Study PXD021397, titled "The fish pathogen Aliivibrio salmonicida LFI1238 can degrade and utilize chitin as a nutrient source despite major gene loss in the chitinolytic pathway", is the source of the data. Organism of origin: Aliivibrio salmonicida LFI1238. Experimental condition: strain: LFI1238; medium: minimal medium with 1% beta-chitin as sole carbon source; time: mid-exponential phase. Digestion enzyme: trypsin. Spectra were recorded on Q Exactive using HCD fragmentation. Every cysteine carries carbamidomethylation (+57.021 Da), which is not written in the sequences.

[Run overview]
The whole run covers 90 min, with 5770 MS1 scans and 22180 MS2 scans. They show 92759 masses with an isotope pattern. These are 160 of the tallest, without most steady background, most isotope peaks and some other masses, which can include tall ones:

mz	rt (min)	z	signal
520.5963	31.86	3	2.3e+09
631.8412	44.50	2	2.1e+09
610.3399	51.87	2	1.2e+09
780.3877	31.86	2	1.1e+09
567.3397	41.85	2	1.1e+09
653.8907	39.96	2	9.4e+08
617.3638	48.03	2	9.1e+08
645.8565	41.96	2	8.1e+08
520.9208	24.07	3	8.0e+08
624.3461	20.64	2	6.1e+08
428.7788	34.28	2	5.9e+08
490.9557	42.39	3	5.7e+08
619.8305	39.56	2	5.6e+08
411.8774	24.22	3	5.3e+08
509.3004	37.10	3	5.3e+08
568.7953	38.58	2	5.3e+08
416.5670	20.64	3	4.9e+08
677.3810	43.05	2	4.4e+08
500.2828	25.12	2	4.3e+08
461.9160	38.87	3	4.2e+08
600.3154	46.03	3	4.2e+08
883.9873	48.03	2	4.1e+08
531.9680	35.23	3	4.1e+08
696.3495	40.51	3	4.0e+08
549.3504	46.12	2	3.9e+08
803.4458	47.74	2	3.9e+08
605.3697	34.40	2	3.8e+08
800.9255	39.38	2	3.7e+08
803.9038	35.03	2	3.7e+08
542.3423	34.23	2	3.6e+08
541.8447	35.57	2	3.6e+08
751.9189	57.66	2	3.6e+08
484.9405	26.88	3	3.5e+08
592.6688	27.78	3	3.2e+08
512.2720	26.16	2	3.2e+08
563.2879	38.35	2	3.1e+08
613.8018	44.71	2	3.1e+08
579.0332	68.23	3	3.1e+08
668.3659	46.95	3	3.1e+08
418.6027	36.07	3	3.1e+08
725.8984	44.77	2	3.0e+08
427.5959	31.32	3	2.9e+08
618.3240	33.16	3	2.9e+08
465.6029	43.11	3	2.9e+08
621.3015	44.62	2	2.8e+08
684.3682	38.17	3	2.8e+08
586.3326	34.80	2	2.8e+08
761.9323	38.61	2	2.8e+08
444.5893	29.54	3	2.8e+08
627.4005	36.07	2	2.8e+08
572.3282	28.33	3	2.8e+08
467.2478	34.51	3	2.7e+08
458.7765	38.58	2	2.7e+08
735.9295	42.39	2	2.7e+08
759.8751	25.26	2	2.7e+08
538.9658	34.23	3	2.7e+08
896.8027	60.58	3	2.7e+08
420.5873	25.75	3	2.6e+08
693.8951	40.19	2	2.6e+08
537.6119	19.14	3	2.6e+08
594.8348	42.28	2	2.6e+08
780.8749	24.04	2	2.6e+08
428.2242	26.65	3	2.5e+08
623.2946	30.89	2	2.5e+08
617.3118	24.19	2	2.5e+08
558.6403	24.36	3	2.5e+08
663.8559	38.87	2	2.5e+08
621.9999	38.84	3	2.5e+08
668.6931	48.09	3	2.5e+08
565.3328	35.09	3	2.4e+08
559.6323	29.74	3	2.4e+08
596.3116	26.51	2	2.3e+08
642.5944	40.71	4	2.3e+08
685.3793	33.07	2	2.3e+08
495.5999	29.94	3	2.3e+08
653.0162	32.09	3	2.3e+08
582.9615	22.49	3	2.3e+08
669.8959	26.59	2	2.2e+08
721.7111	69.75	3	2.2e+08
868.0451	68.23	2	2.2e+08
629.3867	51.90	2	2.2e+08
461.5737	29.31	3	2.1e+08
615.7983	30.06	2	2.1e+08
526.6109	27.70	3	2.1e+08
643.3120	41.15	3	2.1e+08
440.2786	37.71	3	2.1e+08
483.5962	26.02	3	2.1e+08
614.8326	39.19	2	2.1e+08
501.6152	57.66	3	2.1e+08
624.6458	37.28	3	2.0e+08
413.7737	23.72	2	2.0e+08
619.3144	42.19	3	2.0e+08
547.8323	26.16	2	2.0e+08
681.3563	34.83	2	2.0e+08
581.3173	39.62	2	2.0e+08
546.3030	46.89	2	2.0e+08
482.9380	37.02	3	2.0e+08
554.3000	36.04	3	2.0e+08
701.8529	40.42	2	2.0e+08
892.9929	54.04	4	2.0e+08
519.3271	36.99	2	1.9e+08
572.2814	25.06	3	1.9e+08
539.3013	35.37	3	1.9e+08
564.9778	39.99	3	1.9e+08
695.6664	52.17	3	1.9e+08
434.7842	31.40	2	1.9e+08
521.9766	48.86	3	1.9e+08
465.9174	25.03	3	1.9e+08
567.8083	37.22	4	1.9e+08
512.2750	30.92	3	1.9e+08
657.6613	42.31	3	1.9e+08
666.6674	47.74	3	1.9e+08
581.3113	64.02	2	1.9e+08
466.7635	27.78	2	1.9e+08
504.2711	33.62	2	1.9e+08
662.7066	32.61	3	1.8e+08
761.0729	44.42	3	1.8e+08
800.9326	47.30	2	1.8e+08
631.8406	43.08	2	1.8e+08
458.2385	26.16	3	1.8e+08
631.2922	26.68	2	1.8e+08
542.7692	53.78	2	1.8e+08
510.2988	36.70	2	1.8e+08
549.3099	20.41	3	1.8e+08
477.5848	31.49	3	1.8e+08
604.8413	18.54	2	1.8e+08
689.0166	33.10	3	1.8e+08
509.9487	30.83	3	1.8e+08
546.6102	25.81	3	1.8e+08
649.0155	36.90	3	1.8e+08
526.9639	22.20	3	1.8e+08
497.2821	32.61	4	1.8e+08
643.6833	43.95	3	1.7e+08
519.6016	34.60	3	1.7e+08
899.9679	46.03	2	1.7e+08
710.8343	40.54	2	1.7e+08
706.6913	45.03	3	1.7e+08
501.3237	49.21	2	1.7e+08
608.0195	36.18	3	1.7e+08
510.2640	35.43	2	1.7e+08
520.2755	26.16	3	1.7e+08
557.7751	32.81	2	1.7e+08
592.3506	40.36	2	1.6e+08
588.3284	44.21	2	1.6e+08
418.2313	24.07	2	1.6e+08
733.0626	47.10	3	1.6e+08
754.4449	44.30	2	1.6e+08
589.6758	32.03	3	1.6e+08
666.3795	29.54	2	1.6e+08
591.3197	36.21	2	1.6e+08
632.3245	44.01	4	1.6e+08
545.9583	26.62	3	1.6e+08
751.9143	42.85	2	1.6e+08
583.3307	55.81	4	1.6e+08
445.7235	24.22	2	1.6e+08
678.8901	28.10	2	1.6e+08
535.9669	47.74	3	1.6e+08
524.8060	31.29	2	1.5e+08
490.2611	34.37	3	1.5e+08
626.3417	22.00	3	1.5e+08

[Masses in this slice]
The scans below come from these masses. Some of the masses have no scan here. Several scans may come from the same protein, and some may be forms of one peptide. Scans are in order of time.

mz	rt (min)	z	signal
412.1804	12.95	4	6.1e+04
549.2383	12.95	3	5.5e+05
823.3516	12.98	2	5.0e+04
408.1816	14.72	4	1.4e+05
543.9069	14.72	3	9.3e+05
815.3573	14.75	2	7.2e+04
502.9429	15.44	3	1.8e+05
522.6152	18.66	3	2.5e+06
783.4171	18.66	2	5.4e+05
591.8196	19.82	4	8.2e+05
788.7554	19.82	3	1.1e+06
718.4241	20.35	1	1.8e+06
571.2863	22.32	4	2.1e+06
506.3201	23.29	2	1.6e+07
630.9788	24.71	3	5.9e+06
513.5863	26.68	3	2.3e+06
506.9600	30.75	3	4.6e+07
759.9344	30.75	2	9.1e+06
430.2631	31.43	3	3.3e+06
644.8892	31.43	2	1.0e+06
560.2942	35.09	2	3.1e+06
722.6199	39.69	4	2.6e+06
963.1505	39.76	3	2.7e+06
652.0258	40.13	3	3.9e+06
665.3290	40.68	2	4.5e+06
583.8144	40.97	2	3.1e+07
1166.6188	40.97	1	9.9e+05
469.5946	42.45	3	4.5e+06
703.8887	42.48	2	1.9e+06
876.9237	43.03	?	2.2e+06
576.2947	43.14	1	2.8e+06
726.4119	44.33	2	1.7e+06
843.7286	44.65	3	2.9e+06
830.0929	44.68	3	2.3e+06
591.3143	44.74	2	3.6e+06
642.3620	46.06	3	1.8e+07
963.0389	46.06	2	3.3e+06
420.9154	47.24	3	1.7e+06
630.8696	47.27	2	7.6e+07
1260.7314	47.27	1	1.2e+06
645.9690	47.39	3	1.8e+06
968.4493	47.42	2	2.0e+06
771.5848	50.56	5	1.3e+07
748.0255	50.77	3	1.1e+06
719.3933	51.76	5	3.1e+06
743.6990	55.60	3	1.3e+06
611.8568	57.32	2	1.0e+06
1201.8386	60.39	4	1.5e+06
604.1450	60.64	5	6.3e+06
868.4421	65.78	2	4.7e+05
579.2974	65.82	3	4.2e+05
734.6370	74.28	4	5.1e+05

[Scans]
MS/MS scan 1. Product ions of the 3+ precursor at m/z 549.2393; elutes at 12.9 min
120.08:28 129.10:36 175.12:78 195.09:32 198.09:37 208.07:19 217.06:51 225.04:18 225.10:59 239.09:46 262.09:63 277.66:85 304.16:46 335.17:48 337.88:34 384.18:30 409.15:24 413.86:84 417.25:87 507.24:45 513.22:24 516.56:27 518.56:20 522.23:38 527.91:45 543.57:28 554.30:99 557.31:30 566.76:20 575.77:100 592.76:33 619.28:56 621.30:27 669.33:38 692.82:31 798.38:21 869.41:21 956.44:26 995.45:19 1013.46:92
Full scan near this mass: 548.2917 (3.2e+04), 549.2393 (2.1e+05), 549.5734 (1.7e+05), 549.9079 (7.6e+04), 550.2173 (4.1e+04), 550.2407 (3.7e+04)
Identified fragments: y1 +R 175.12, y2 +E 304.16, y3 +I 417.25, y4 +H 554.30, y4++ 277.66, y5 +D 669.33, y5++ 335.17, y6 +E 798.38, y7 +A 869.41, y8 +S 956.44, y9 +G 1013.46, y9++ 507.24, y10++ +H 575.77, y11++ +S 619.28, y12++ +F 692.82, b2 +M(ox)N 262.09, b3 +F 409.15, y9-H2O 995.45, y10-H2O++ 566.76, b2-CH4SO 198.09, prec-CH4SO+++ 527.91, prec-NH3+++ 543.57, int HG 195.09, int SH 225.10, immonium F 120.08
Candidate: M(ox)NFSHGSAEDHIER
Match probability: 0.99

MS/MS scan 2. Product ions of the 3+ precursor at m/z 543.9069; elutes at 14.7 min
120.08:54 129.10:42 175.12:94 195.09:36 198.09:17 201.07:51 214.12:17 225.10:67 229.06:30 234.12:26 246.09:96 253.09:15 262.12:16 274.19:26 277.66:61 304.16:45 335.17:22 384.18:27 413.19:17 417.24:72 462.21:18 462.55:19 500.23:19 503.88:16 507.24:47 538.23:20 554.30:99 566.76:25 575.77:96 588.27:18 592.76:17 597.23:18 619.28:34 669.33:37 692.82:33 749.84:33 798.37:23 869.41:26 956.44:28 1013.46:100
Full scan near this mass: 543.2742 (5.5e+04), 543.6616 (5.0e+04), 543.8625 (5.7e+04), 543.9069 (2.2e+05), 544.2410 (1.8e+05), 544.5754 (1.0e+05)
Compared with scan 1, this peptide measures about 16.00 Da lighter. Shared peaks include that scan's y6, y7, y8, y9, y9++, y10++, y11++ and y12++. Shifted by that mass: scan 1's b2 to 246.09.
Identified fragments: y1 +R 175.12, y2 +E 304.16, y3 +I 417.24, y4 +H 554.30, y4++ 277.66, y5 +D 669.33, y5++ 335.17, y6 +E 798.37, y7 +A 869.41, y8 +S 956.44, y9 +G 1013.46, y9++ 507.24, y10++ +H 575.77, y11++ +S 619.28, y11+++ 413.19, y12++ +F 692.82, y12+++ 462.21, y13++ +N 749.84, y13+++ 500.23, b2 +MN 246.09, y10-H2O++ 566.76, b2-NH3 229.06, prec-NH3+++ 538.23, int HG 195.09, int SH 225.10, int NF-CO 234.12, int DH 253.09, int NF 262.12, immonium F 120.08, y12+++ 13C 462.55
Candidate: MNFSHGSAEDHIER
Match probability: 0.99

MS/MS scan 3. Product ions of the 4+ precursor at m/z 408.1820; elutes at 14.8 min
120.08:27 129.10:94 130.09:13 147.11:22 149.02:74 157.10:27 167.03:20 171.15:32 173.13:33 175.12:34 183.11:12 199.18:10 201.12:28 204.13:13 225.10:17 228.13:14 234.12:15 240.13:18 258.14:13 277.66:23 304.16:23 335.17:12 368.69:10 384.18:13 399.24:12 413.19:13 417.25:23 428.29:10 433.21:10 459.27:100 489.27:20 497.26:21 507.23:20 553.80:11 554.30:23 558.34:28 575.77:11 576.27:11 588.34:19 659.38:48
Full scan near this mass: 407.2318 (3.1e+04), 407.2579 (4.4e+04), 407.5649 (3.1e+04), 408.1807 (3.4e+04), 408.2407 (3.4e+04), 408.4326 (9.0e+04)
The same neutral mass as scan 2, in a different charge state and at about the same time. Shared peaks include that scan's y2, y3, y4, y4++, y5++, y9++, y10++ and y11+++.
Identified fragments: y1 +R 175.12, y2 +E 304.16, y3 +I 417.25, y4 +H 554.30, y4++ 277.66, y5++ +D 335.17, y9++ 507.23, y10++ +H 575.77, y10+++ 384.18, y11+++ +S 413.19, y3-H2O 399.24, immonium F 120.08, y10++ 13C 576.27
Candidate: MNFSHGSAEDHIER
Match probability: 0.99

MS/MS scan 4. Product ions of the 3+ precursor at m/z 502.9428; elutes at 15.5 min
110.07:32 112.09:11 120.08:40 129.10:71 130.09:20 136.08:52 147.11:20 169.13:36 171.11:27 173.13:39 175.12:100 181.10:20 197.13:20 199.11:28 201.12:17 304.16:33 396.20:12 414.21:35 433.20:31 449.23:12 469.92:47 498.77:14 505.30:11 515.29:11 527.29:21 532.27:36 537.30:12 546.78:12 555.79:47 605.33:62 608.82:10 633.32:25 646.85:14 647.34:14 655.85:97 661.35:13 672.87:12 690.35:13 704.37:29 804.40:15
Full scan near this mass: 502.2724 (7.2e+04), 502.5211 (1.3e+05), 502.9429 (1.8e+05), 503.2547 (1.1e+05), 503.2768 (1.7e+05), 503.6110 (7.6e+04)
Identified fragments: y1 +R 175.12, y7++ 449.23, y8++ +V 498.77, y9++ +N 555.79, y10++ +V 605.33, y11++ +T 655.85, y12++ +P 704.37, y12+++ 469.92, b2 +VP 197.13, y9-H2O++ 546.78, y11-H2O++ 646.85, y11-NH3++ 647.34, a2 169.13, int PT-CO 171.11, int TV-CO 173.13, int PT-H2O 181.10, int PT 199.11, int TV 201.12, immonium H 110.07, immonium R-NH3 112.09
Candidate: VPTVNVSNHRLDR
Match probability: 0.99

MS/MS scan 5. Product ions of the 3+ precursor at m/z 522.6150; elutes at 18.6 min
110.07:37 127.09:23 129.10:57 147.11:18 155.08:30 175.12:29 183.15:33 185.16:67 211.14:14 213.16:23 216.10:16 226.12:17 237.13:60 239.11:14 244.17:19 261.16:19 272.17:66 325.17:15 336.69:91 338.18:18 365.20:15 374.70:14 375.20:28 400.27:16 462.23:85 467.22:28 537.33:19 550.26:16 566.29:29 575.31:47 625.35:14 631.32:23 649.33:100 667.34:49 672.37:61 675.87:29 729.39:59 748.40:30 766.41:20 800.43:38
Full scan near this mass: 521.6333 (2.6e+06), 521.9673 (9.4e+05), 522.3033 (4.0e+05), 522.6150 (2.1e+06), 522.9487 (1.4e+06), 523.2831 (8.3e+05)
Identified fragments: y1 +K 147.11, y2 +N 261.16, y3 +N 375.20, y4 +S 462.23, y5 +L 575.31, y6 +P 672.37, y6++ 336.69, y7 +G 729.39, y7++ 365.20, y8 +A 800.43, b2 +VH 237.13, b3 +T 338.18, b4 +E 467.22, b5 +V 566.29, b6 +T 667.34, b7 +V 766.41, y1-H2O 129.10, b6-H2O 649.33, b6-H2O++ 325.17, b7-H2O 748.40, b7-H2O++ 374.70, int GP-CO 127.09, int GP 155.08, int PL-CO 183.15, int PL 211.14, int AGP 226.12, int HT 239.11, immonium H 110.07
Candidate: VHTEVTVAGPLSNNK
Match probability: 0.99

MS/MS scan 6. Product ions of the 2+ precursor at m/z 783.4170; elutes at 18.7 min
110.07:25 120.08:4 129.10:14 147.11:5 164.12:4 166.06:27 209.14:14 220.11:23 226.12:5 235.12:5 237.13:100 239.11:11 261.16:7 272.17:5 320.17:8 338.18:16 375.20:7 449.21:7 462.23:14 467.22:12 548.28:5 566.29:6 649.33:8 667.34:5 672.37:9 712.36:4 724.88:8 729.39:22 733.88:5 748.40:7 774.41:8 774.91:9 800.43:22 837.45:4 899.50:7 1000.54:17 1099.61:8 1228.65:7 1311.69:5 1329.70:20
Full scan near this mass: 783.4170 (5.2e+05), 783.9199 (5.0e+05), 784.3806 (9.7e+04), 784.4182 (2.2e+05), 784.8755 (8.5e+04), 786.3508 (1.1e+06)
Same neutral mass as scan 5, at another charge and at about the same time. The peaks in common include scan 5's b6, y1, y2, y3, y4, y6, y7 and y8.
Identified fragments: y1 +K 147.11, y2 +N 261.16, y3 +N 375.20, y4 +S 462.23, y6 +PL 672.37, y7 +G 729.39, y8 +A 800.43, y9 +V 899.50, y10 +T 1000.54, y11 +V 1099.61, y12 +E 1228.65, y13 +T 1329.70, y14++ +H 733.88, b2 +VH 237.13, b3 +T 338.18, b4 +E 467.22, b5 +V 566.29, b6 +T 667.34, b8 +VA 837.45, y1-H2O 129.10, y7-NH3 712.36, y13-H2O 1311.69, y14-H2O++ 724.88, b3-H2O 320.17, b4-H2O 449.21, b5-H2O 548.28, b6-H2O 649.33, b7-H2O 748.40, a2 209.14, prec-H2O++ 774.41, int AGP 226.12, int HT 239.11, immonium H 110.07, prec-H2O++ 13C 774.91
Candidate: VHTEVTVAGPLSNNK
Match probability: 0.99

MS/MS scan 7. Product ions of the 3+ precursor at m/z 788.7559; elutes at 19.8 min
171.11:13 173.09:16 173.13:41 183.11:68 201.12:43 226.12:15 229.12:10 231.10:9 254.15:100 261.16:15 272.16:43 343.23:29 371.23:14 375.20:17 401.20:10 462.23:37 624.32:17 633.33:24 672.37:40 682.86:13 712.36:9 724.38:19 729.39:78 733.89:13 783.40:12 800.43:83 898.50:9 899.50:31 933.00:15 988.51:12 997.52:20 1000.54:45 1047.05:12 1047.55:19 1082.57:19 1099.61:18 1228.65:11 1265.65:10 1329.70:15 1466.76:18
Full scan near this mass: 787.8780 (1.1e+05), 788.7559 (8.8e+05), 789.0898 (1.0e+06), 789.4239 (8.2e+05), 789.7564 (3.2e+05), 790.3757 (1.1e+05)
Compared with scan 5, the neutral mass is about 798.42 Da heavier. The peaks in common include scan 5's y2, y3, y4, y6, y7 and y8. Moved by the same mass: that scan's b4 to 1265.65 (b12 here).
Identified fragments: y2 +NK 261.16, y3 +N 375.20, y4 +S 462.23, y6 +PL 672.37, y7 +G 729.39, y8 +A 800.43, y9 +V 899.50, y10 +T 1000.54, y11 +V 1099.61, y12 +E 1228.65, y13 +T 1329.70, y14 +H 1466.76, y14++ 733.89, y18++ 933.00, y19++ +E 997.52, y20++ +V 1047.05, y21++ +A 1082.57, b2 +VT 201.12, b3 +A 272.16, b4 +V 371.23, b9 898.50, b12 +HTE 1265.65, b12++ 633.33, b13++ +V 682.86, y7-NH3 712.36, y19-H2O++ 988.51, b2-H2O 183.11, b3-H2O 254.15, b12-H2O++ 624.32, b14-H2O++ 724.38, a2 173.13, a4 343.23, int AV 171.11, int TA 173.09, int AGP 226.12, int VE 229.12, int TE 231.10, int TAVE 401.20, y20++ 13C 1047.55
Candidate: VTAVEGNKVHTEVTVAGPLSNNK
Match probability: 0.99

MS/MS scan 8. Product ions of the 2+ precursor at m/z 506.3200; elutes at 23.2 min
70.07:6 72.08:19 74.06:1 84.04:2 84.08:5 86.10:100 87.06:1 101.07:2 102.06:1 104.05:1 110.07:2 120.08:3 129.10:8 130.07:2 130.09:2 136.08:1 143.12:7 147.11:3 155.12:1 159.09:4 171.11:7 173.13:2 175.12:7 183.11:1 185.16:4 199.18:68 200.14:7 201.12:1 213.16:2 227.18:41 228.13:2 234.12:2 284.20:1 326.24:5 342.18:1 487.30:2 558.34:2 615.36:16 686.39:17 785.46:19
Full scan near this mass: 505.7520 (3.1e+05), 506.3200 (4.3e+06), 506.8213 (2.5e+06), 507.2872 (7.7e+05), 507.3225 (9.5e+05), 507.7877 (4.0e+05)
Identified fragments: y1 +R 175.12, y4 +NVV 487.30, y5 +A 558.34, y6 +G 615.36, y7 +A 686.39, y8 +V 785.46, b2 +II 227.18, b3 +V 326.24, a2 199.18, int VA-CO 143.12, int VA 171.11, int IV-CO 185.16, int IV 213.16, int VAG 228.13, int IVA 284.20, int GANV 342.18, immonium V 72.08, immonium L/I 86.10, immonium N 87.06
Candidate: IIVAGANVVR
Match probability: 0.99

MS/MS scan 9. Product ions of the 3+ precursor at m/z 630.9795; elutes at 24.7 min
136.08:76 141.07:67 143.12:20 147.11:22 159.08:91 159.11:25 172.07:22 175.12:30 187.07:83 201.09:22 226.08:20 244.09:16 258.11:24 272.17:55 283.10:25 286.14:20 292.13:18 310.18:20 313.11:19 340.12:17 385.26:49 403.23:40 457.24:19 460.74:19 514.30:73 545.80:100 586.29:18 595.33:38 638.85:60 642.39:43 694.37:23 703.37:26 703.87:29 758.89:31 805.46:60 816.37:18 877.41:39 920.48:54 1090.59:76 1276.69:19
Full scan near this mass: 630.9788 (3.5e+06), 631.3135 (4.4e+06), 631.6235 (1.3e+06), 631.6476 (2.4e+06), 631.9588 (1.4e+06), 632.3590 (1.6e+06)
Identified fragments: y1 +R 175.12, y2 +P 272.17, y3 +L 385.26, y4 +E 514.30, y5 +K 642.39, y6 +Y 805.46, y6++ 403.23, y7 +D 920.48, y7++ 460.74, y9 +GL 1090.59, y9++ 545.80, y10++ +V 595.33, y11 +S 1276.69, y11++ 638.85, y12++ +E 703.37, b2 +GE 187.07, b3 +G 244.09, y12-H2O++ 694.37, y13-NH3++ 758.89, b3-H2O 226.08, b4-H2O 340.12, a2 159.08, int GN 172.07, int QE 258.11, int GLD 286.14, immonium Y 136.08, y12++ 13C 703.87
Candidate: GEGNQESVGLDYKELPR
Match probability: 0.99

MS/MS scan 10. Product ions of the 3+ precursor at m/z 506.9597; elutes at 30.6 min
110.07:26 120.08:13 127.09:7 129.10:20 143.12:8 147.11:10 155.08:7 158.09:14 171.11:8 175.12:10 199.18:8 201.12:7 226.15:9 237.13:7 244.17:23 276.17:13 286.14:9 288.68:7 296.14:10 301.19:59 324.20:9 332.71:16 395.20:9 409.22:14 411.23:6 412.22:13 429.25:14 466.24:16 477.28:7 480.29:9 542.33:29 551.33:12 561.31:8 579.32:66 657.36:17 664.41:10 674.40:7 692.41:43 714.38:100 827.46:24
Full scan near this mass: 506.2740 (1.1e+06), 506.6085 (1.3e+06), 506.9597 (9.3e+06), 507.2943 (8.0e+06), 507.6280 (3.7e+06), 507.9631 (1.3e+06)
Identified fragments: y1 +K 147.11, y2 +P 244.17, y3 +G 301.19, y4 +Q 429.25, y5 +L 542.33, y6 +D 657.36, y7 +G 714.38, y8 +L 827.46, b2 +LG 171.11, b4 +TH 409.22, b6 +VA 579.32, b7 +I 692.41, y1-H2O 129.10, y2-H2O 226.15, y4-H2O 411.23, y4-NH3 412.22, b6-H2O 561.31, b7-H2O 674.40, a2 143.12, a6 551.33, a7 664.41, int GP-CO 127.09, int GP 155.08, int HV 237.13, int LGD 286.14, int GTH 296.14, int GTHV 395.20, immonium H 110.07
Candidate: LGTHVAILGDLQGPK
Match probability: 0.99

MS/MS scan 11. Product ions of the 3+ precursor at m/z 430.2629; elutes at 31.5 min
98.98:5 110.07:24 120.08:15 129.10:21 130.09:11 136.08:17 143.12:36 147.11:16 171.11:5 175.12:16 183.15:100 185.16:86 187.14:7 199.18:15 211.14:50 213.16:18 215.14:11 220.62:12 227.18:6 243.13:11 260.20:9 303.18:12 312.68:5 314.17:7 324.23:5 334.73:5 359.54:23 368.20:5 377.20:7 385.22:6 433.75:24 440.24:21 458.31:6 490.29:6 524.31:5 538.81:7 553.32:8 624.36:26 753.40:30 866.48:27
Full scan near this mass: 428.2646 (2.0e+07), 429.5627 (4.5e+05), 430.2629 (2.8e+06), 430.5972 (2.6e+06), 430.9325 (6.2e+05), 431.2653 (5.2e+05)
Identified fragments: y1 +R 175.12, y2 +Q 303.18, y3 +H 440.24, y3++ 220.62, y4 +I 553.32, y5 +A 624.36, y5++ 312.68, y6 +E 753.40, y6++ 377.20, y7 +I 866.48, y7++ 433.75, y8++ +I 490.29, y9++ +P 538.81, y9+++ 359.54, b2 +VI 213.16, y6-H2O++ 368.20, a2 185.16, int IP-CO 183.15, int II-CO 199.18, int IP 211.14, int IE-CO 215.14, int II 227.18, int IE 243.13, int IEA 314.17, int IPI 324.23, int PIIEA 524.31, immonium H 110.07
Candidate: VIPIIEAIHQR
Match probability: 0.99

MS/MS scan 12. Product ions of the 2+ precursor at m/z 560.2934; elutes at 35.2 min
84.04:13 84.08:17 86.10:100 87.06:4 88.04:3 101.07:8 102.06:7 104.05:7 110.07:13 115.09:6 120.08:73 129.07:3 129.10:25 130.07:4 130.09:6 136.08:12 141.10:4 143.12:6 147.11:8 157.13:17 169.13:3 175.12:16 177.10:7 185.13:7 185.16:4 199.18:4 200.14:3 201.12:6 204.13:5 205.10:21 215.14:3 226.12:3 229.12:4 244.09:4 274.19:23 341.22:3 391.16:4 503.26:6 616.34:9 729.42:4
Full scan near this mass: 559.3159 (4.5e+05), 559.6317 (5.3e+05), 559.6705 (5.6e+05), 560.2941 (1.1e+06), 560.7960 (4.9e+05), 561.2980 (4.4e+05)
Identified fragments: y1 +R 175.12, y2 +V 274.19, y4 +ND 503.26, y5 +I 616.34, y6 +L 729.42, b2 +FG 205.10, b4 +AD 391.16, a2 177.10, int GA-CO 101.07, int GA 129.07, int DL-CO 201.12, int DL 229.12, int GAD 244.09, int LIN 341.22, immonium L/I 86.10, immonium N 87.06, immonium D 88.04, immonium F 120.08
Candidate: FGADLINDVR
Match probability: 0.99

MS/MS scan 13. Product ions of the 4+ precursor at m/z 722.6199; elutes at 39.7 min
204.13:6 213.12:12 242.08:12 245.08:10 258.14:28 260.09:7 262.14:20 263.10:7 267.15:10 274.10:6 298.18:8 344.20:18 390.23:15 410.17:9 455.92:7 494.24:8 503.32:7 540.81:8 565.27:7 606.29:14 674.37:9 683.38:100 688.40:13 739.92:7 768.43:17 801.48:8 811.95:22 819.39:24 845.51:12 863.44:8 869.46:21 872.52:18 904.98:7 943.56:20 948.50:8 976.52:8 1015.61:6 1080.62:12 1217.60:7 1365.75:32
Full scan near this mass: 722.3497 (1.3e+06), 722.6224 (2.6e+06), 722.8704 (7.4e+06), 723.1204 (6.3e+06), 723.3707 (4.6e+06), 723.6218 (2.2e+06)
Identified fragments: y2 +DK 262.14, y3 +K 390.23, y4 +L 503.32, y6 +NA 688.40, y7 +I 801.48, y8 +A 872.52, y9 +A 943.56, y10 +H 1080.62, y10++ 540.81, y13 +PST 1365.75, y13++ 683.38, y13+++ 455.92, y14++ +L 739.92, y15++ +G 768.43, y16++ +S 811.95, y17++ +D 869.46, y18++ +A 904.98, y19++ +S 948.50, y23++ 1217.60, b3 +GVT 258.14, b8 863.44, y13-H2O++ 674.37, int DSG-H2O 242.08, int DE 245.08, int DSG 260.09, int FD 263.10, int SAD 274.10, int VTP 298.18, int PVF 344.20, int FFD 410.17, int PSTHA 494.24, int PSTHAA 565.27, int PVFFD 606.29
Candidate: GVTPVFFDESADSGLPSTHAAINALKDK
Match probability: 0.99

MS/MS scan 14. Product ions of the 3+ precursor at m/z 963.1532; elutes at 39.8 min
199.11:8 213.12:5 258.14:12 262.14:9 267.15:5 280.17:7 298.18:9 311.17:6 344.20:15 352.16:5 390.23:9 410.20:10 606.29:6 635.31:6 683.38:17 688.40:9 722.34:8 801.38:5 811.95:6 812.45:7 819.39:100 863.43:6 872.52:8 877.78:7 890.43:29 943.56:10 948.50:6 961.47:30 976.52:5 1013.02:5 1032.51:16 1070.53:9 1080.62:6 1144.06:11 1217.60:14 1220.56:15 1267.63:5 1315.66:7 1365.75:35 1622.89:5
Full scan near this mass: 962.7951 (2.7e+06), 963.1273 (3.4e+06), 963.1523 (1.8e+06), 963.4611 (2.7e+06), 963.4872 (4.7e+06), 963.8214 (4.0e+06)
Same neutral mass as scan 13, in a different charge state and at about the same time. Shared peaks include that scan's y8, y9, y10, y13, y13++, y16++, y19++ and y23++.
Identified fragments: y2 +DK 262.14, y3 +K 390.23, y6 +NAL 688.40, y8 +AI 872.52, y9 +A 943.56, y10 +H 1080.62, y13 +PST 1365.75, y13++ 683.38, y16 +SGL 1622.89, y16++ 811.95, y19++ +SAD 948.50, y20++ +E 1013.02, y21++ +D 1070.53, y22++ +F 1144.06, y23++ +F 1217.60, y25++ +PV 1315.66, b3 +GVT 258.14, b8 863.43, int VTP-H2O 280.17, int VTP 298.18, int PVF 344.20, int PVFFD 606.29, y16++ 13C 812.45
Candidate: GVTPVFFDESADSGLPSTHAAINALKDK
Match probability: 0.99
Probable co-eluting peptide: GNPTVEAEVHLESGFVGMAAAPSGASTGSR, 3+, precursor 962.79. Ions: y7 635.31, y8 722.34, y9 819.39, y10 890.43, y11 961.47, y12 1032.51, y14 1220.56

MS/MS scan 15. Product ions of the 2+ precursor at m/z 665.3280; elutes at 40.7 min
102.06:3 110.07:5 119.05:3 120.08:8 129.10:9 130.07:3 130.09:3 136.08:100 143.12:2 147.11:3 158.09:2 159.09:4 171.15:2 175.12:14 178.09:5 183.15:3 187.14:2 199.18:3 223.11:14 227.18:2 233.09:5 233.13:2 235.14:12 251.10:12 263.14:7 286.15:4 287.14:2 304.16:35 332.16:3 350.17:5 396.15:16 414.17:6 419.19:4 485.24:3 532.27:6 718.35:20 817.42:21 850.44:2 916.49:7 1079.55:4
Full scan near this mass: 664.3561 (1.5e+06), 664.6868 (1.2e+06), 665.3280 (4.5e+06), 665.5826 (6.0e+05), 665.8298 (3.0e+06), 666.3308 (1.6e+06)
Identified fragments: y1 +R 175.12, y2 +E 304.16, y3 +D 419.19, y4 +I 532.27, y5 +W 718.35, y6 +V 817.42, y7 +V 916.49, y8 +Y 1079.55, b2 +YS 251.10, b3 +Y 414.17, y1-NH3 158.09, y2-H2O 286.15, y2-NH3 287.14, b2-H2O 233.09, b3-H2O 396.15, a2 223.11, int YV-CO 235.14, int YV 263.14, int SYV-H2O 332.16, int SYV 350.17, immonium E 102.06, immonium Y 136.08, immonium W 159.09
Candidate: YSYVVWIDER
Match probability: 0.99

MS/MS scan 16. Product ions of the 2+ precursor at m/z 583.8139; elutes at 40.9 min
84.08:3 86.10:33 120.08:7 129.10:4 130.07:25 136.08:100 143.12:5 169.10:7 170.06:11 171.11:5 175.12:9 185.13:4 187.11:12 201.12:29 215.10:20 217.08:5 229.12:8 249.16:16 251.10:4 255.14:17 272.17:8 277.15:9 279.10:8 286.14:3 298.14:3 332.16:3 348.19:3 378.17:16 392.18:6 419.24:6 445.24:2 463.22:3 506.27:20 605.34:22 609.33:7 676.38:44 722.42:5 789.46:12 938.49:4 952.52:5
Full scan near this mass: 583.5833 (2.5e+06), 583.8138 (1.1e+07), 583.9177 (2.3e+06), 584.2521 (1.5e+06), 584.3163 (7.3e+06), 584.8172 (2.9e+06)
Identified fragments: y1 +R 175.12, y2 +P 272.17, y3 +F 419.24, y4 +S 506.27, y5 +V 605.34, y6 +A 676.38, y7 +L 789.46, y8 +Y 952.52, b2 +VD 215.10, b3 +Y 378.17, y2-NH3 255.14, a2 187.11, int AV-CO 143.12, int AV 171.11, int LA 185.13, int YL-CO 249.16, int DY-CO 251.10, int YL 277.15, int DY 279.10, int SFP 332.16, int YLA 348.19, int DYL 392.18, int DYLA 463.22, immonium L/I 86.10, immonium F 120.08, immonium Y 136.08
Candidate: VDYLAVSFPR
Match probability: 0.99

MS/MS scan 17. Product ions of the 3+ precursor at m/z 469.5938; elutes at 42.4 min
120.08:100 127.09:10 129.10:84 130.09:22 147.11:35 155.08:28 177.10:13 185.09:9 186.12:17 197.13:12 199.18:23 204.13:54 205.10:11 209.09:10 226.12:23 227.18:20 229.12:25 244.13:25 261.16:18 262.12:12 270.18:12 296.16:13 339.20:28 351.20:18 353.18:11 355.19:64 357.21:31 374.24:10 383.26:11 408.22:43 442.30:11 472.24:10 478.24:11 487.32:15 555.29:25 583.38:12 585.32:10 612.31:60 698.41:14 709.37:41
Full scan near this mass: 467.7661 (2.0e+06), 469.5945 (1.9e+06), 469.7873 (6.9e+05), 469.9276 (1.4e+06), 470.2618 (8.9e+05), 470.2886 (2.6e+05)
Identified fragments: y1 +K 147.11, y2 +G 204.13, y3 +F 351.20, y4 +G 408.22, y5 +F 555.29, y6 +G 612.31, y7 +P 709.37, y7++ 355.19, b2 +DK 244.13, b3 +L 357.21, b5 +IL 583.38, b6 +D 698.41, y1-H2O 129.10, y1-NH3 130.09, y2-H2O 186.12, b2-H2O 226.12, b3-H2O 339.20, int PG-CO 127.09, int PG 155.08, int GF-CO 177.10, int LI-CO 199.18, int GF 205.10, int LI 227.18, int LD 229.12, int GFG 262.12, immonium F 120.08
Candidate: DKLILDPGFGFGK
Match probability: 0.99

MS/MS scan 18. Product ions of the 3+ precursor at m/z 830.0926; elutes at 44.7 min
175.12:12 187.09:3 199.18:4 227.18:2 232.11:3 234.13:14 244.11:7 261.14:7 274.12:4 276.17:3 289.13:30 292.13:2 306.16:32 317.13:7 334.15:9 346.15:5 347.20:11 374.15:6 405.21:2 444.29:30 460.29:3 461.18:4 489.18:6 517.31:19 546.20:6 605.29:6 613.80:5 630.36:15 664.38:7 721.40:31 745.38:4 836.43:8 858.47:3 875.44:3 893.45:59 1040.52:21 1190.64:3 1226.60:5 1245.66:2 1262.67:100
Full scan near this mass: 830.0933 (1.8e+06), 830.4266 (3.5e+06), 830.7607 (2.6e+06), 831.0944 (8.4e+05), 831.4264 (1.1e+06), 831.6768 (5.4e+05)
Identified fragments: y1 +R 175.12, b3 +MQN 374.15, b9 1040.52, a2 232.11, a3 346.15
Candidate: MQNVPNKDIESRVMEALQMVR
Match probability: 0.25
Other candidates: none of these [0.75]

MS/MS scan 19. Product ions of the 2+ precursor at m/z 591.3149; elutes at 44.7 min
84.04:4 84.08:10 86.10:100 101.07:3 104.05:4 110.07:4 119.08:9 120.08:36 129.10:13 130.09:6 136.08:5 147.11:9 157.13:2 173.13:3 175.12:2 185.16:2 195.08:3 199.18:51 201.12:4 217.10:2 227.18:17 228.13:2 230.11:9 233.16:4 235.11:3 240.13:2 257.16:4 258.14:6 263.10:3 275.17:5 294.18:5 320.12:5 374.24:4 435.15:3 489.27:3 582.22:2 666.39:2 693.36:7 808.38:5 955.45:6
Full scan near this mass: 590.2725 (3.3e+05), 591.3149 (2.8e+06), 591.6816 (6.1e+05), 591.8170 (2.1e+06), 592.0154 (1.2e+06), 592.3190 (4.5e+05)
Identified fragments: y1 +K 147.11, y2 +Q 275.17, y8 955.45, b2 +LL 227.18, b3 +F 374.24, b4 +D 489.27, b6 +GF 693.36, b7 +D 808.38, y1-H2O 129.10, y1-NH3 130.09, y2-H2O 257.16, y2-NH3 258.14, a2 199.18, int VQ 228.13, int FD-CO 235.11, int FD 263.10, int FDG 320.12, int DGFD 435.15, immonium Q-NH3 84.04, immonium K-NH3 84.08, immonium L/I 86.10, immonium Q 101.07, immonium F 120.08
Candidate: LLFDGFDVQK
Match probability: 0.99

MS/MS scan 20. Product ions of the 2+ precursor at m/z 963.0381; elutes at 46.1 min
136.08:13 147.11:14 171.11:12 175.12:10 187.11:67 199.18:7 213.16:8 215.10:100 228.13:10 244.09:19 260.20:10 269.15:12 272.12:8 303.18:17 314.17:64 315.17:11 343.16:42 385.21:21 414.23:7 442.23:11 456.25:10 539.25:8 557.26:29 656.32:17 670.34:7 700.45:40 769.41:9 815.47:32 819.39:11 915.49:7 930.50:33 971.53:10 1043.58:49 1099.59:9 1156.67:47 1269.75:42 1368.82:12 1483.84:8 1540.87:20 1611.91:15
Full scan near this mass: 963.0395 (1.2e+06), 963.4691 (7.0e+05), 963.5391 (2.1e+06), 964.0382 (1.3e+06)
Identified fragments: y1 +K 147.11, y2 +L 260.20, y6 700.45, y7 +D 815.47, y8 +D 930.50, y9 +L 1043.58, y10 +L 1156.67, y11 +L 1269.75, y12 +V 1368.82, y13 +D 1483.84, y14 +G 1540.87, y15 +A 1611.91, b2 +DV 215.10, b3 +V 314.17, b4 +A 385.21, b5 +G 442.23, b6 +D 557.26, b7 +V 656.32, b8 +L 769.41, b6-H2O 539.25, a2 187.11, a5 414.23, int VA 171.11, int VL 213.16, int VQ 228.13, int AGD 244.09, int GDV 272.12, int VAGD 343.16
Candidate: DVVAGDVLLLDDGRVQLK
Match probability: 0.99

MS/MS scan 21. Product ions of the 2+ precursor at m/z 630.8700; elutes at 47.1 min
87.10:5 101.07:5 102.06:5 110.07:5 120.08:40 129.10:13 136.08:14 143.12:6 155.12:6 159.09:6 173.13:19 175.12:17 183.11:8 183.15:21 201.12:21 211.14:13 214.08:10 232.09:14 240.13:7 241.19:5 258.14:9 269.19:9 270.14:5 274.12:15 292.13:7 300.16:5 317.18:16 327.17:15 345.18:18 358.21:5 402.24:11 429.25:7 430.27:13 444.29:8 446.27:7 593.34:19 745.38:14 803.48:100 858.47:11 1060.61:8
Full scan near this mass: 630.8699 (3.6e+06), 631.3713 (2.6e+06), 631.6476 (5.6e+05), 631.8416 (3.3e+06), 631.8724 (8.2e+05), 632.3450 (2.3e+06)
Identified fragments: y1 +R 175.12, y4 +ALS 446.27, y5 +F 593.34, y7 +PI 803.48, y7++ 402.24, y10 +SGL 1060.61, b2 +LS 201.12, b4 +SG 345.18, y3-NH3 358.21, y4-NH3 429.25, b2-H2O 183.11, b3-H2O 270.14, b4-H2O 327.17, a2 173.13, a4 317.18, int LP-CO 183.15, int LP 211.14, int SSG-H2O 214.08, int SSG 232.09, int SGL-H2O 240.13, int SGL 258.14, immonium F 120.08
Candidate: LSSGLPIFALSR
Match probability: 0.99

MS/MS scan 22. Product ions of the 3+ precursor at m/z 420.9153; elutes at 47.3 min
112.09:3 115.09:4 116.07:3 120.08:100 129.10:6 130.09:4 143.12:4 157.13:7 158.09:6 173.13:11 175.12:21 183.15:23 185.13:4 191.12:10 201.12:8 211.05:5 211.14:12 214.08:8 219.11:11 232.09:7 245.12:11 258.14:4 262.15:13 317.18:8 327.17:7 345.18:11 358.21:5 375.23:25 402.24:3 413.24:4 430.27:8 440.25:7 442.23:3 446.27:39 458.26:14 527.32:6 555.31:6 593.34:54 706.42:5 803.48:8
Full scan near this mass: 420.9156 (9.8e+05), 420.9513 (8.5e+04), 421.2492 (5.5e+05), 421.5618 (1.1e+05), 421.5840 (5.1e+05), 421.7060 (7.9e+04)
Same neutral mass as scan 21, in a different charge state and at about the same time. Recurring here: scan 21's b2, b4, y1, y4, y5, y7 and y7++.
Identified fragments: y1 +R 175.12, y2 +S 262.15, y3 +L 375.23, y4 +A 446.27, y5 +F 593.34, y6 +I 706.42, y7 +P 803.48, y7++ 402.24, b2 +LS 201.12, b4 +SG 345.18, b5 +L 458.26, b6 +P 555.31, y1-NH3 158.09, y2-NH3 245.12, y3-NH3 358.21, b4-H2O 327.17, b5-H2O 440.25, a2 173.13, a4 317.18, a5 430.27, a6 527.32, int AL-CO 157.13, int LP-CO 183.15, int AL 185.13, int FA-CO 191.12, int LP 211.14, int SSG-H2O 214.08, int FA 219.11, int SSG 232.09, int SGL 258.14, immonium R-NH3 112.09, immonium F 120.08
Candidate: LSSGLPIFALSR
Match probability: 0.99

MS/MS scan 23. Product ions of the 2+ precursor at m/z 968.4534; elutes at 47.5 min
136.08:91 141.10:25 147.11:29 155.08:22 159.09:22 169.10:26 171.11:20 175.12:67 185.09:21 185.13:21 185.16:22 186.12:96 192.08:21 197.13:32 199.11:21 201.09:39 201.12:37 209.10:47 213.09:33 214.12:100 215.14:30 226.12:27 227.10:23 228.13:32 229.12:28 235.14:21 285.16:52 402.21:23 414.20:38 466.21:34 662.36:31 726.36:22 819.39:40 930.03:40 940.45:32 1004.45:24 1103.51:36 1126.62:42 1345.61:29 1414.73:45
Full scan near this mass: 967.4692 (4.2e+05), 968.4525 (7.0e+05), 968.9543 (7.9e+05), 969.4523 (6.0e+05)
Identified fragments: y1 +R 175.12, y4 +SM(ox)G 466.21, y6 +FI 726.36, y8 +YD 1004.45, b2 +NV 214.12, b3 +A 285.16, b4 +E 414.20, y4-CH4SO 402.21, y6-CH4SO 662.36, y8-CH4SO 940.45, y9-CH4SO 1103.51, y11-CH4SO 1345.61, a2 186.12, immonium Y 136.08
Candidate: NVAELNQYYDFISM(ox)GR
Match probability: 0.90

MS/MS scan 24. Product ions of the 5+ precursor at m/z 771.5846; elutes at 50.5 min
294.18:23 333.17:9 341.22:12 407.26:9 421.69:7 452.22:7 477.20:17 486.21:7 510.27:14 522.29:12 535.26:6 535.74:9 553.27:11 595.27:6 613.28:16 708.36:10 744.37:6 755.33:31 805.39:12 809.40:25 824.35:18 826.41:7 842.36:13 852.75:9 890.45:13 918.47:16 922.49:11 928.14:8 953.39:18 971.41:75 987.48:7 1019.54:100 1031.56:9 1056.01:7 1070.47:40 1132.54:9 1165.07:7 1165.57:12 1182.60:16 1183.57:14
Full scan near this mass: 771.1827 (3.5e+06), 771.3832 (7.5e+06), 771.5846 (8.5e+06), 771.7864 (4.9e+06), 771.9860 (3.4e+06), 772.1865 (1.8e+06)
Identified fragments: none made
Candidate: not identified

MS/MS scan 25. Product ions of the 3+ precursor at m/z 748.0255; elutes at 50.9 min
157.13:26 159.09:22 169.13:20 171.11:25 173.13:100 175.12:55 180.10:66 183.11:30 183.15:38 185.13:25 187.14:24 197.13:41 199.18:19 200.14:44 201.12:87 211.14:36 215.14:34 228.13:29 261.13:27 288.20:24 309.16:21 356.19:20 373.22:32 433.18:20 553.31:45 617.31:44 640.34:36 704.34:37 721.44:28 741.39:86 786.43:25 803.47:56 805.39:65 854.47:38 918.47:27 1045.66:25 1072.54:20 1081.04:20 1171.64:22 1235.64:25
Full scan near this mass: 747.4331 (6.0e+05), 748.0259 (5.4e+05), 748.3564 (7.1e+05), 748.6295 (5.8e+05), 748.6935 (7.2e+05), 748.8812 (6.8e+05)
Identified fragments: y1 +R 175.12, y3 +PT 373.22, y5 +PM(ox) 617.31, y5++ 309.16, y6 +S 704.34, y7 +T 805.39, y8 +I 918.47, b2 +TV 201.12, y3-NH3 356.19, y5-CH4SO 553.31, y6-CH4SO 640.34, y7-CH4SO 741.39, y8-CH4SO 854.47, y10-CH4SO 1072.54, b2-H2O 183.11, a2 173.13, int TSPM(ox) 433.18
Candidate: TVITATQMMESMITSPM(ox)PTR
Match probability: 0.90

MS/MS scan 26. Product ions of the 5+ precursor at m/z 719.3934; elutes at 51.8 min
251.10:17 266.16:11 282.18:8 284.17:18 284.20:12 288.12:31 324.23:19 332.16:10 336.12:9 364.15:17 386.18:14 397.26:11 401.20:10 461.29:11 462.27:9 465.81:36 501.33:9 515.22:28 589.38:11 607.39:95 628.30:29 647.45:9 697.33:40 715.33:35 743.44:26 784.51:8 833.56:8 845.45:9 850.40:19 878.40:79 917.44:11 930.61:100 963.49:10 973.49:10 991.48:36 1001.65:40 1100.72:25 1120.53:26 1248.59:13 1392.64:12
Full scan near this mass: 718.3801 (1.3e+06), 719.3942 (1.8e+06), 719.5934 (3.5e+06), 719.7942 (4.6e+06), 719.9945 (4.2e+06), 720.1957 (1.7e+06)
Identified fragments: y2 +HK 284.17, y3 +L 397.26, y5 +PL 607.39, y7 +II 833.56, y8 +P 930.61, y8++ 465.81, y9 +A 1001.65, y9++ 501.33, y10 +V 1100.72, b3 +RND 386.18, b4 +E 515.22, b5 +I 628.30, b6 +S 715.33, b7 +Y 878.40, b8 +L 991.48, b9 +E 1120.53, b10 +Q 1248.59, b12 +GS 1392.64, y2-H2O 266.16, b6-H2O 697.33, b16-H2O++ 917.44, a7 850.40, a8 963.49, int SY 251.10, int API 282.18, int AIV 284.20, int SEA 288.12, int PII 324.23, int PFS 332.16, int SEAI 401.20, int PLLH 461.29, int PIIPLL 647.45
Candidate: RNDEISYLEQGSKPFSIQSEAIVAPIIPLLHK
Match probability: 0.99

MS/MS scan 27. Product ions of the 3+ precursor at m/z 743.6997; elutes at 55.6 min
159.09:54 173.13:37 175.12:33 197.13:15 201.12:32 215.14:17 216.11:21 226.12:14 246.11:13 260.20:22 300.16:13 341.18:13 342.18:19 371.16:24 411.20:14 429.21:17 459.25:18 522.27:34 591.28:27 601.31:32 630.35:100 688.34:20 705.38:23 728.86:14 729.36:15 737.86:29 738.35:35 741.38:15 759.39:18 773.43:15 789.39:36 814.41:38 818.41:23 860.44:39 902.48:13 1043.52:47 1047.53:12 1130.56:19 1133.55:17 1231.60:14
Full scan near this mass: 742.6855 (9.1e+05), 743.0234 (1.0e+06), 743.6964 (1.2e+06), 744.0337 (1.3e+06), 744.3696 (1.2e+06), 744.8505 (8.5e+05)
Identified fragments: y1 +R 175.12, y5 601.31, y6 +S 688.34, y7 +T 789.39, y8 +I 902.48, b2 +TV 201.12, a2 173.13
Candidate: TVITATQMMESMITSPMPTR isolated at M+3
Match probability: 0.90

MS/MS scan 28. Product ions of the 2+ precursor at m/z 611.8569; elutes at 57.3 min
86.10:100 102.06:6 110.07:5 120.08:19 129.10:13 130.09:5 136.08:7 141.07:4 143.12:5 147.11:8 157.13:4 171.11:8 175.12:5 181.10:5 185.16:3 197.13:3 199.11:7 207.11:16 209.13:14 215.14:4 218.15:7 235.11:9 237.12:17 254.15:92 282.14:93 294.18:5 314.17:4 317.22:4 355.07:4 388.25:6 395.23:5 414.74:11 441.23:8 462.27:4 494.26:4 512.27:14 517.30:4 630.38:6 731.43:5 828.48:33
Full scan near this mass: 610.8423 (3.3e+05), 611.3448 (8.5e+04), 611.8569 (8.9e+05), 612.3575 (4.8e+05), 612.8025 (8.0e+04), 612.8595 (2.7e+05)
Identified fragments: none made
Candidate: no confident match

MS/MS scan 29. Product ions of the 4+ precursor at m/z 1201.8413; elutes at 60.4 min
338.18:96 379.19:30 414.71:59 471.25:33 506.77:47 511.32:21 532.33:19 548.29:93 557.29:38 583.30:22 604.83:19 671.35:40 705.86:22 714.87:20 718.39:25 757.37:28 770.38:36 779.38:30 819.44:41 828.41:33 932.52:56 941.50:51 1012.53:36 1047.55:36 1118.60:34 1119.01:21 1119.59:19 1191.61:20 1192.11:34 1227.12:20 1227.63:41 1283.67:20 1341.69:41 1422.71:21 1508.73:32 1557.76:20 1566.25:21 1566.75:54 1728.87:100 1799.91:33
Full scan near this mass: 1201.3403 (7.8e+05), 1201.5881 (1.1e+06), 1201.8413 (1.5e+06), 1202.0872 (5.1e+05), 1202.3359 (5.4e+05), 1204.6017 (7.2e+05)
Identified fragments: none made
Candidate: no confident match

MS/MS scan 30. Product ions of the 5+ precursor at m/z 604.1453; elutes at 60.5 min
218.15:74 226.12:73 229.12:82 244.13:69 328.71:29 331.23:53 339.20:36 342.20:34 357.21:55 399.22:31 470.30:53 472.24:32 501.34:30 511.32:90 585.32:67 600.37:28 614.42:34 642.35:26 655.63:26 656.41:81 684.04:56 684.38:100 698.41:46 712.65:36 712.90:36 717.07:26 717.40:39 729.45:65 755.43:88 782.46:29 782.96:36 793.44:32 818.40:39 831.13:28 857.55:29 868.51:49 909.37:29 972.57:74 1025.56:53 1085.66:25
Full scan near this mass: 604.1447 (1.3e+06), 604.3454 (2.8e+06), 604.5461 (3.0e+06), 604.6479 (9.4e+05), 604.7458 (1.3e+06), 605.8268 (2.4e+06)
Identified fragments: none made
Candidate: unknown

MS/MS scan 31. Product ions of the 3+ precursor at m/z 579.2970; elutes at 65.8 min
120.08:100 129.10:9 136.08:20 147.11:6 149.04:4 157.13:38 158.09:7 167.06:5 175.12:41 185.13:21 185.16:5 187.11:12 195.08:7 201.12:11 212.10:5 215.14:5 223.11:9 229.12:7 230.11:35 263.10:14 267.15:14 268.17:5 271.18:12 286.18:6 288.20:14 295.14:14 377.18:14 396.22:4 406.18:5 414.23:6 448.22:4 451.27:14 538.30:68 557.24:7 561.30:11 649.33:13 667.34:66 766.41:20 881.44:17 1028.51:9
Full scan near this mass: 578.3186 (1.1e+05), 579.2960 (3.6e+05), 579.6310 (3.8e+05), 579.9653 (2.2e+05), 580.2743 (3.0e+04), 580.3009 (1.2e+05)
Identified fragments: y1 +R 175.12, y2 +L 288.20, y3 +Y 451.27, y4 +S 538.30, y5 +E 667.34, y6 +V 766.41, y7 +D 881.44, y8 +F 1028.51, b2 +AI 185.13, b3 +T 286.18, b4 +Q 414.23, b5 +F 561.30, y1-NH3 158.09, y2-NH3 271.18, y5-H2O 649.33, b3-H2O 268.17, b4-H2O 396.22, a2 157.13, int VE-CO 201.12, int TQ-H2O 212.10, int IT 215.14, int VE 229.12, int TQ 230.11, int FD 263.10, int FF-CO 267.15, int FF 295.14, int TQF 377.18, int FFFD 557.24, immonium F 120.08, immonium Y 136.08
Candidate: AITQFFFDVESYLR
Match probability: 0.99

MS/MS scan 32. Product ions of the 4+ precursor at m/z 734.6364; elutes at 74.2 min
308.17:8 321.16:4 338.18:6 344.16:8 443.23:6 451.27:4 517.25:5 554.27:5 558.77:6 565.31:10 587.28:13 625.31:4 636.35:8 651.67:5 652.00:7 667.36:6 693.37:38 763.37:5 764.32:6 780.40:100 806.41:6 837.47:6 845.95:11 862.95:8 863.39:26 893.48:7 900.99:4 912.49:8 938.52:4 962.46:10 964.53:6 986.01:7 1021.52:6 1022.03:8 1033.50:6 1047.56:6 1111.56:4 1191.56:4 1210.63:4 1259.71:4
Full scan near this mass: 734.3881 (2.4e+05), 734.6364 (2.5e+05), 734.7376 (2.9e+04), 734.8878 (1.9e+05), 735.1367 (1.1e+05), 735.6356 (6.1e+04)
Identified fragments: none made
Candidate: not identified

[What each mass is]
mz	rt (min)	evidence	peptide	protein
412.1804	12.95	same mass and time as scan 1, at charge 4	M(ox)NFSHGSAEDHIER	pykA
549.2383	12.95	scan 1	M(ox)NFSHGSAEDHIER	pykA
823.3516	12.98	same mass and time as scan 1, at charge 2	M(ox)NFSHGSAEDHIER	pykA
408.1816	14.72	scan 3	MNFSHGSAEDHIER	pykA
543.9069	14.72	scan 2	MNFSHGSAEDHIER	pykA
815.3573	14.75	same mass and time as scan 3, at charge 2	MNFSHGSAEDHIER	pykA
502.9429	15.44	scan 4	VPTVNVSNHRLDR	pykA
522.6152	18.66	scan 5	VHTEVTVAGPLSNNK	pykA
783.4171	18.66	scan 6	VHTEVTVAGPLSNNK	pykA
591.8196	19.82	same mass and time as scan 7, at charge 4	VTAVEGNKVHTEVTVAGPLSNNK	pykA
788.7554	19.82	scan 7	VTAVEGNKVHTEVTVAGPLSNNK	pykA
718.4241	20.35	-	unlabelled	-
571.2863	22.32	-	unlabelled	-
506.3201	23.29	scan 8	IIVAGANVVR	pykA
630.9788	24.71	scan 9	GEGNQESVGLDYKELPR	pykA
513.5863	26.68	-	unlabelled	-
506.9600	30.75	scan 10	LGTHVAILGDLQGPK	pykA
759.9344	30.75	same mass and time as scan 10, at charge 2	LGTHVAILGDLQGPK	pykA
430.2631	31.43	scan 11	VIPIIEAIHQR	folP
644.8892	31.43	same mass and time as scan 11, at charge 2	VIPIIEAIHQR	folP
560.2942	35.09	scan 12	FGADLINDVR	folP
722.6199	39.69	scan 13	GVTPVFFDESADSGLPSTHAAINALKDK	pykA
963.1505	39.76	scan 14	GVTPVFFDESADSGLPSTHAAINALKDK	pykA
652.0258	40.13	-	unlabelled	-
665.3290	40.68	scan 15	YSYVVWIDER	Sigma-E factor regulatory protein RseB (B6EKN3)
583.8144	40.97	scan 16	VDYLAVSFPR	pykA
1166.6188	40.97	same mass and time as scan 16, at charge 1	VDYLAVSFPR	pykA
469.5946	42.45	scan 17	DKLILDPGFGFGK	folP
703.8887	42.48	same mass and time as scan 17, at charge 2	DKLILDPGFGFGK	folP
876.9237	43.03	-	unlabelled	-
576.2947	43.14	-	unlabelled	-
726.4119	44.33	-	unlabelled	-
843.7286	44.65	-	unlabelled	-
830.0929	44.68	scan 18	MQNVPNKDIESRVMEALQMVR (only a guess)	potA, if the peptide is right
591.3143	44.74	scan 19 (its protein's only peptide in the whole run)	LLFDGFDVQK	tag (rests on one peptide)
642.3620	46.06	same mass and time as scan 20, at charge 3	DVVAGDVLLLDDGRVQLK	pykA
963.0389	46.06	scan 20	DVVAGDVLLLDDGRVQLK	pykA
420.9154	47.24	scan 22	LSSGLPIFALSR	pykA
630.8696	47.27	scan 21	LSSGLPIFALSR	pykA
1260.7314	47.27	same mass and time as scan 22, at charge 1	LSSGLPIFALSR	pykA
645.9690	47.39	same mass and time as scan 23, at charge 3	NVAELNQYYDFISM(ox)GR	Sigma-E factor regulatory protein RseB (B6EKN3)
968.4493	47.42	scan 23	NVAELNQYYDFISM(ox)GR	Sigma-E factor regulatory protein RseB (B6EKN3)
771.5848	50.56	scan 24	unlabelled	-
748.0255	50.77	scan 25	TVITATQMMESMITSPM(ox)PTR	pykA
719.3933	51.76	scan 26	RNDEISYLEQGSKPFSIQSEAIVAPIIPLLHK	Sigma-E factor regulatory protein RseB (B6EKN3)
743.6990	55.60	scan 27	TVITATQMMESMITSPMPTR isolated at M+3	pykA
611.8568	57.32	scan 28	unlabelled	-
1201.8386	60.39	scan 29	unlabelled	-
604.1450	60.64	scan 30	unlabelled	-
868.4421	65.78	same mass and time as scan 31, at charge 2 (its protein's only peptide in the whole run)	AITQFFFDVESYLR	metF (rests on one peptide)
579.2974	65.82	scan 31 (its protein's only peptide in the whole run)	AITQFFFDVESYLR	metF (rests on one peptide)
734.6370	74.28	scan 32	unlabelled	-

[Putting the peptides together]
- Scans 1, 2, 3, 4, 5, 6, 7, 8, 9, 10, 13, 14, 16, 20, 21, 22, 25 and 27: 12 peptides of Pyruvate kinase (pykA, B6ERK0). These scans cover residues 27-50, 61-75, 103-160, 190-199, 279-298, 344-356, 398-409 and 422-449 of its 481 residues.
- Scans 11, 12 and 17: 3 peptides of Dihydropteroate synthase (folP, B6END7). These scans cover residues 78-88, 109-118 and 180-192 of its 277 residues.
- Scans 15, 23 and 26: 3 peptides of Sigma-E factor regulatory protein RseB (VSAL_I2529, B6EKN3). These scans cover residues 86-133 and 154-163 of its 325 residues.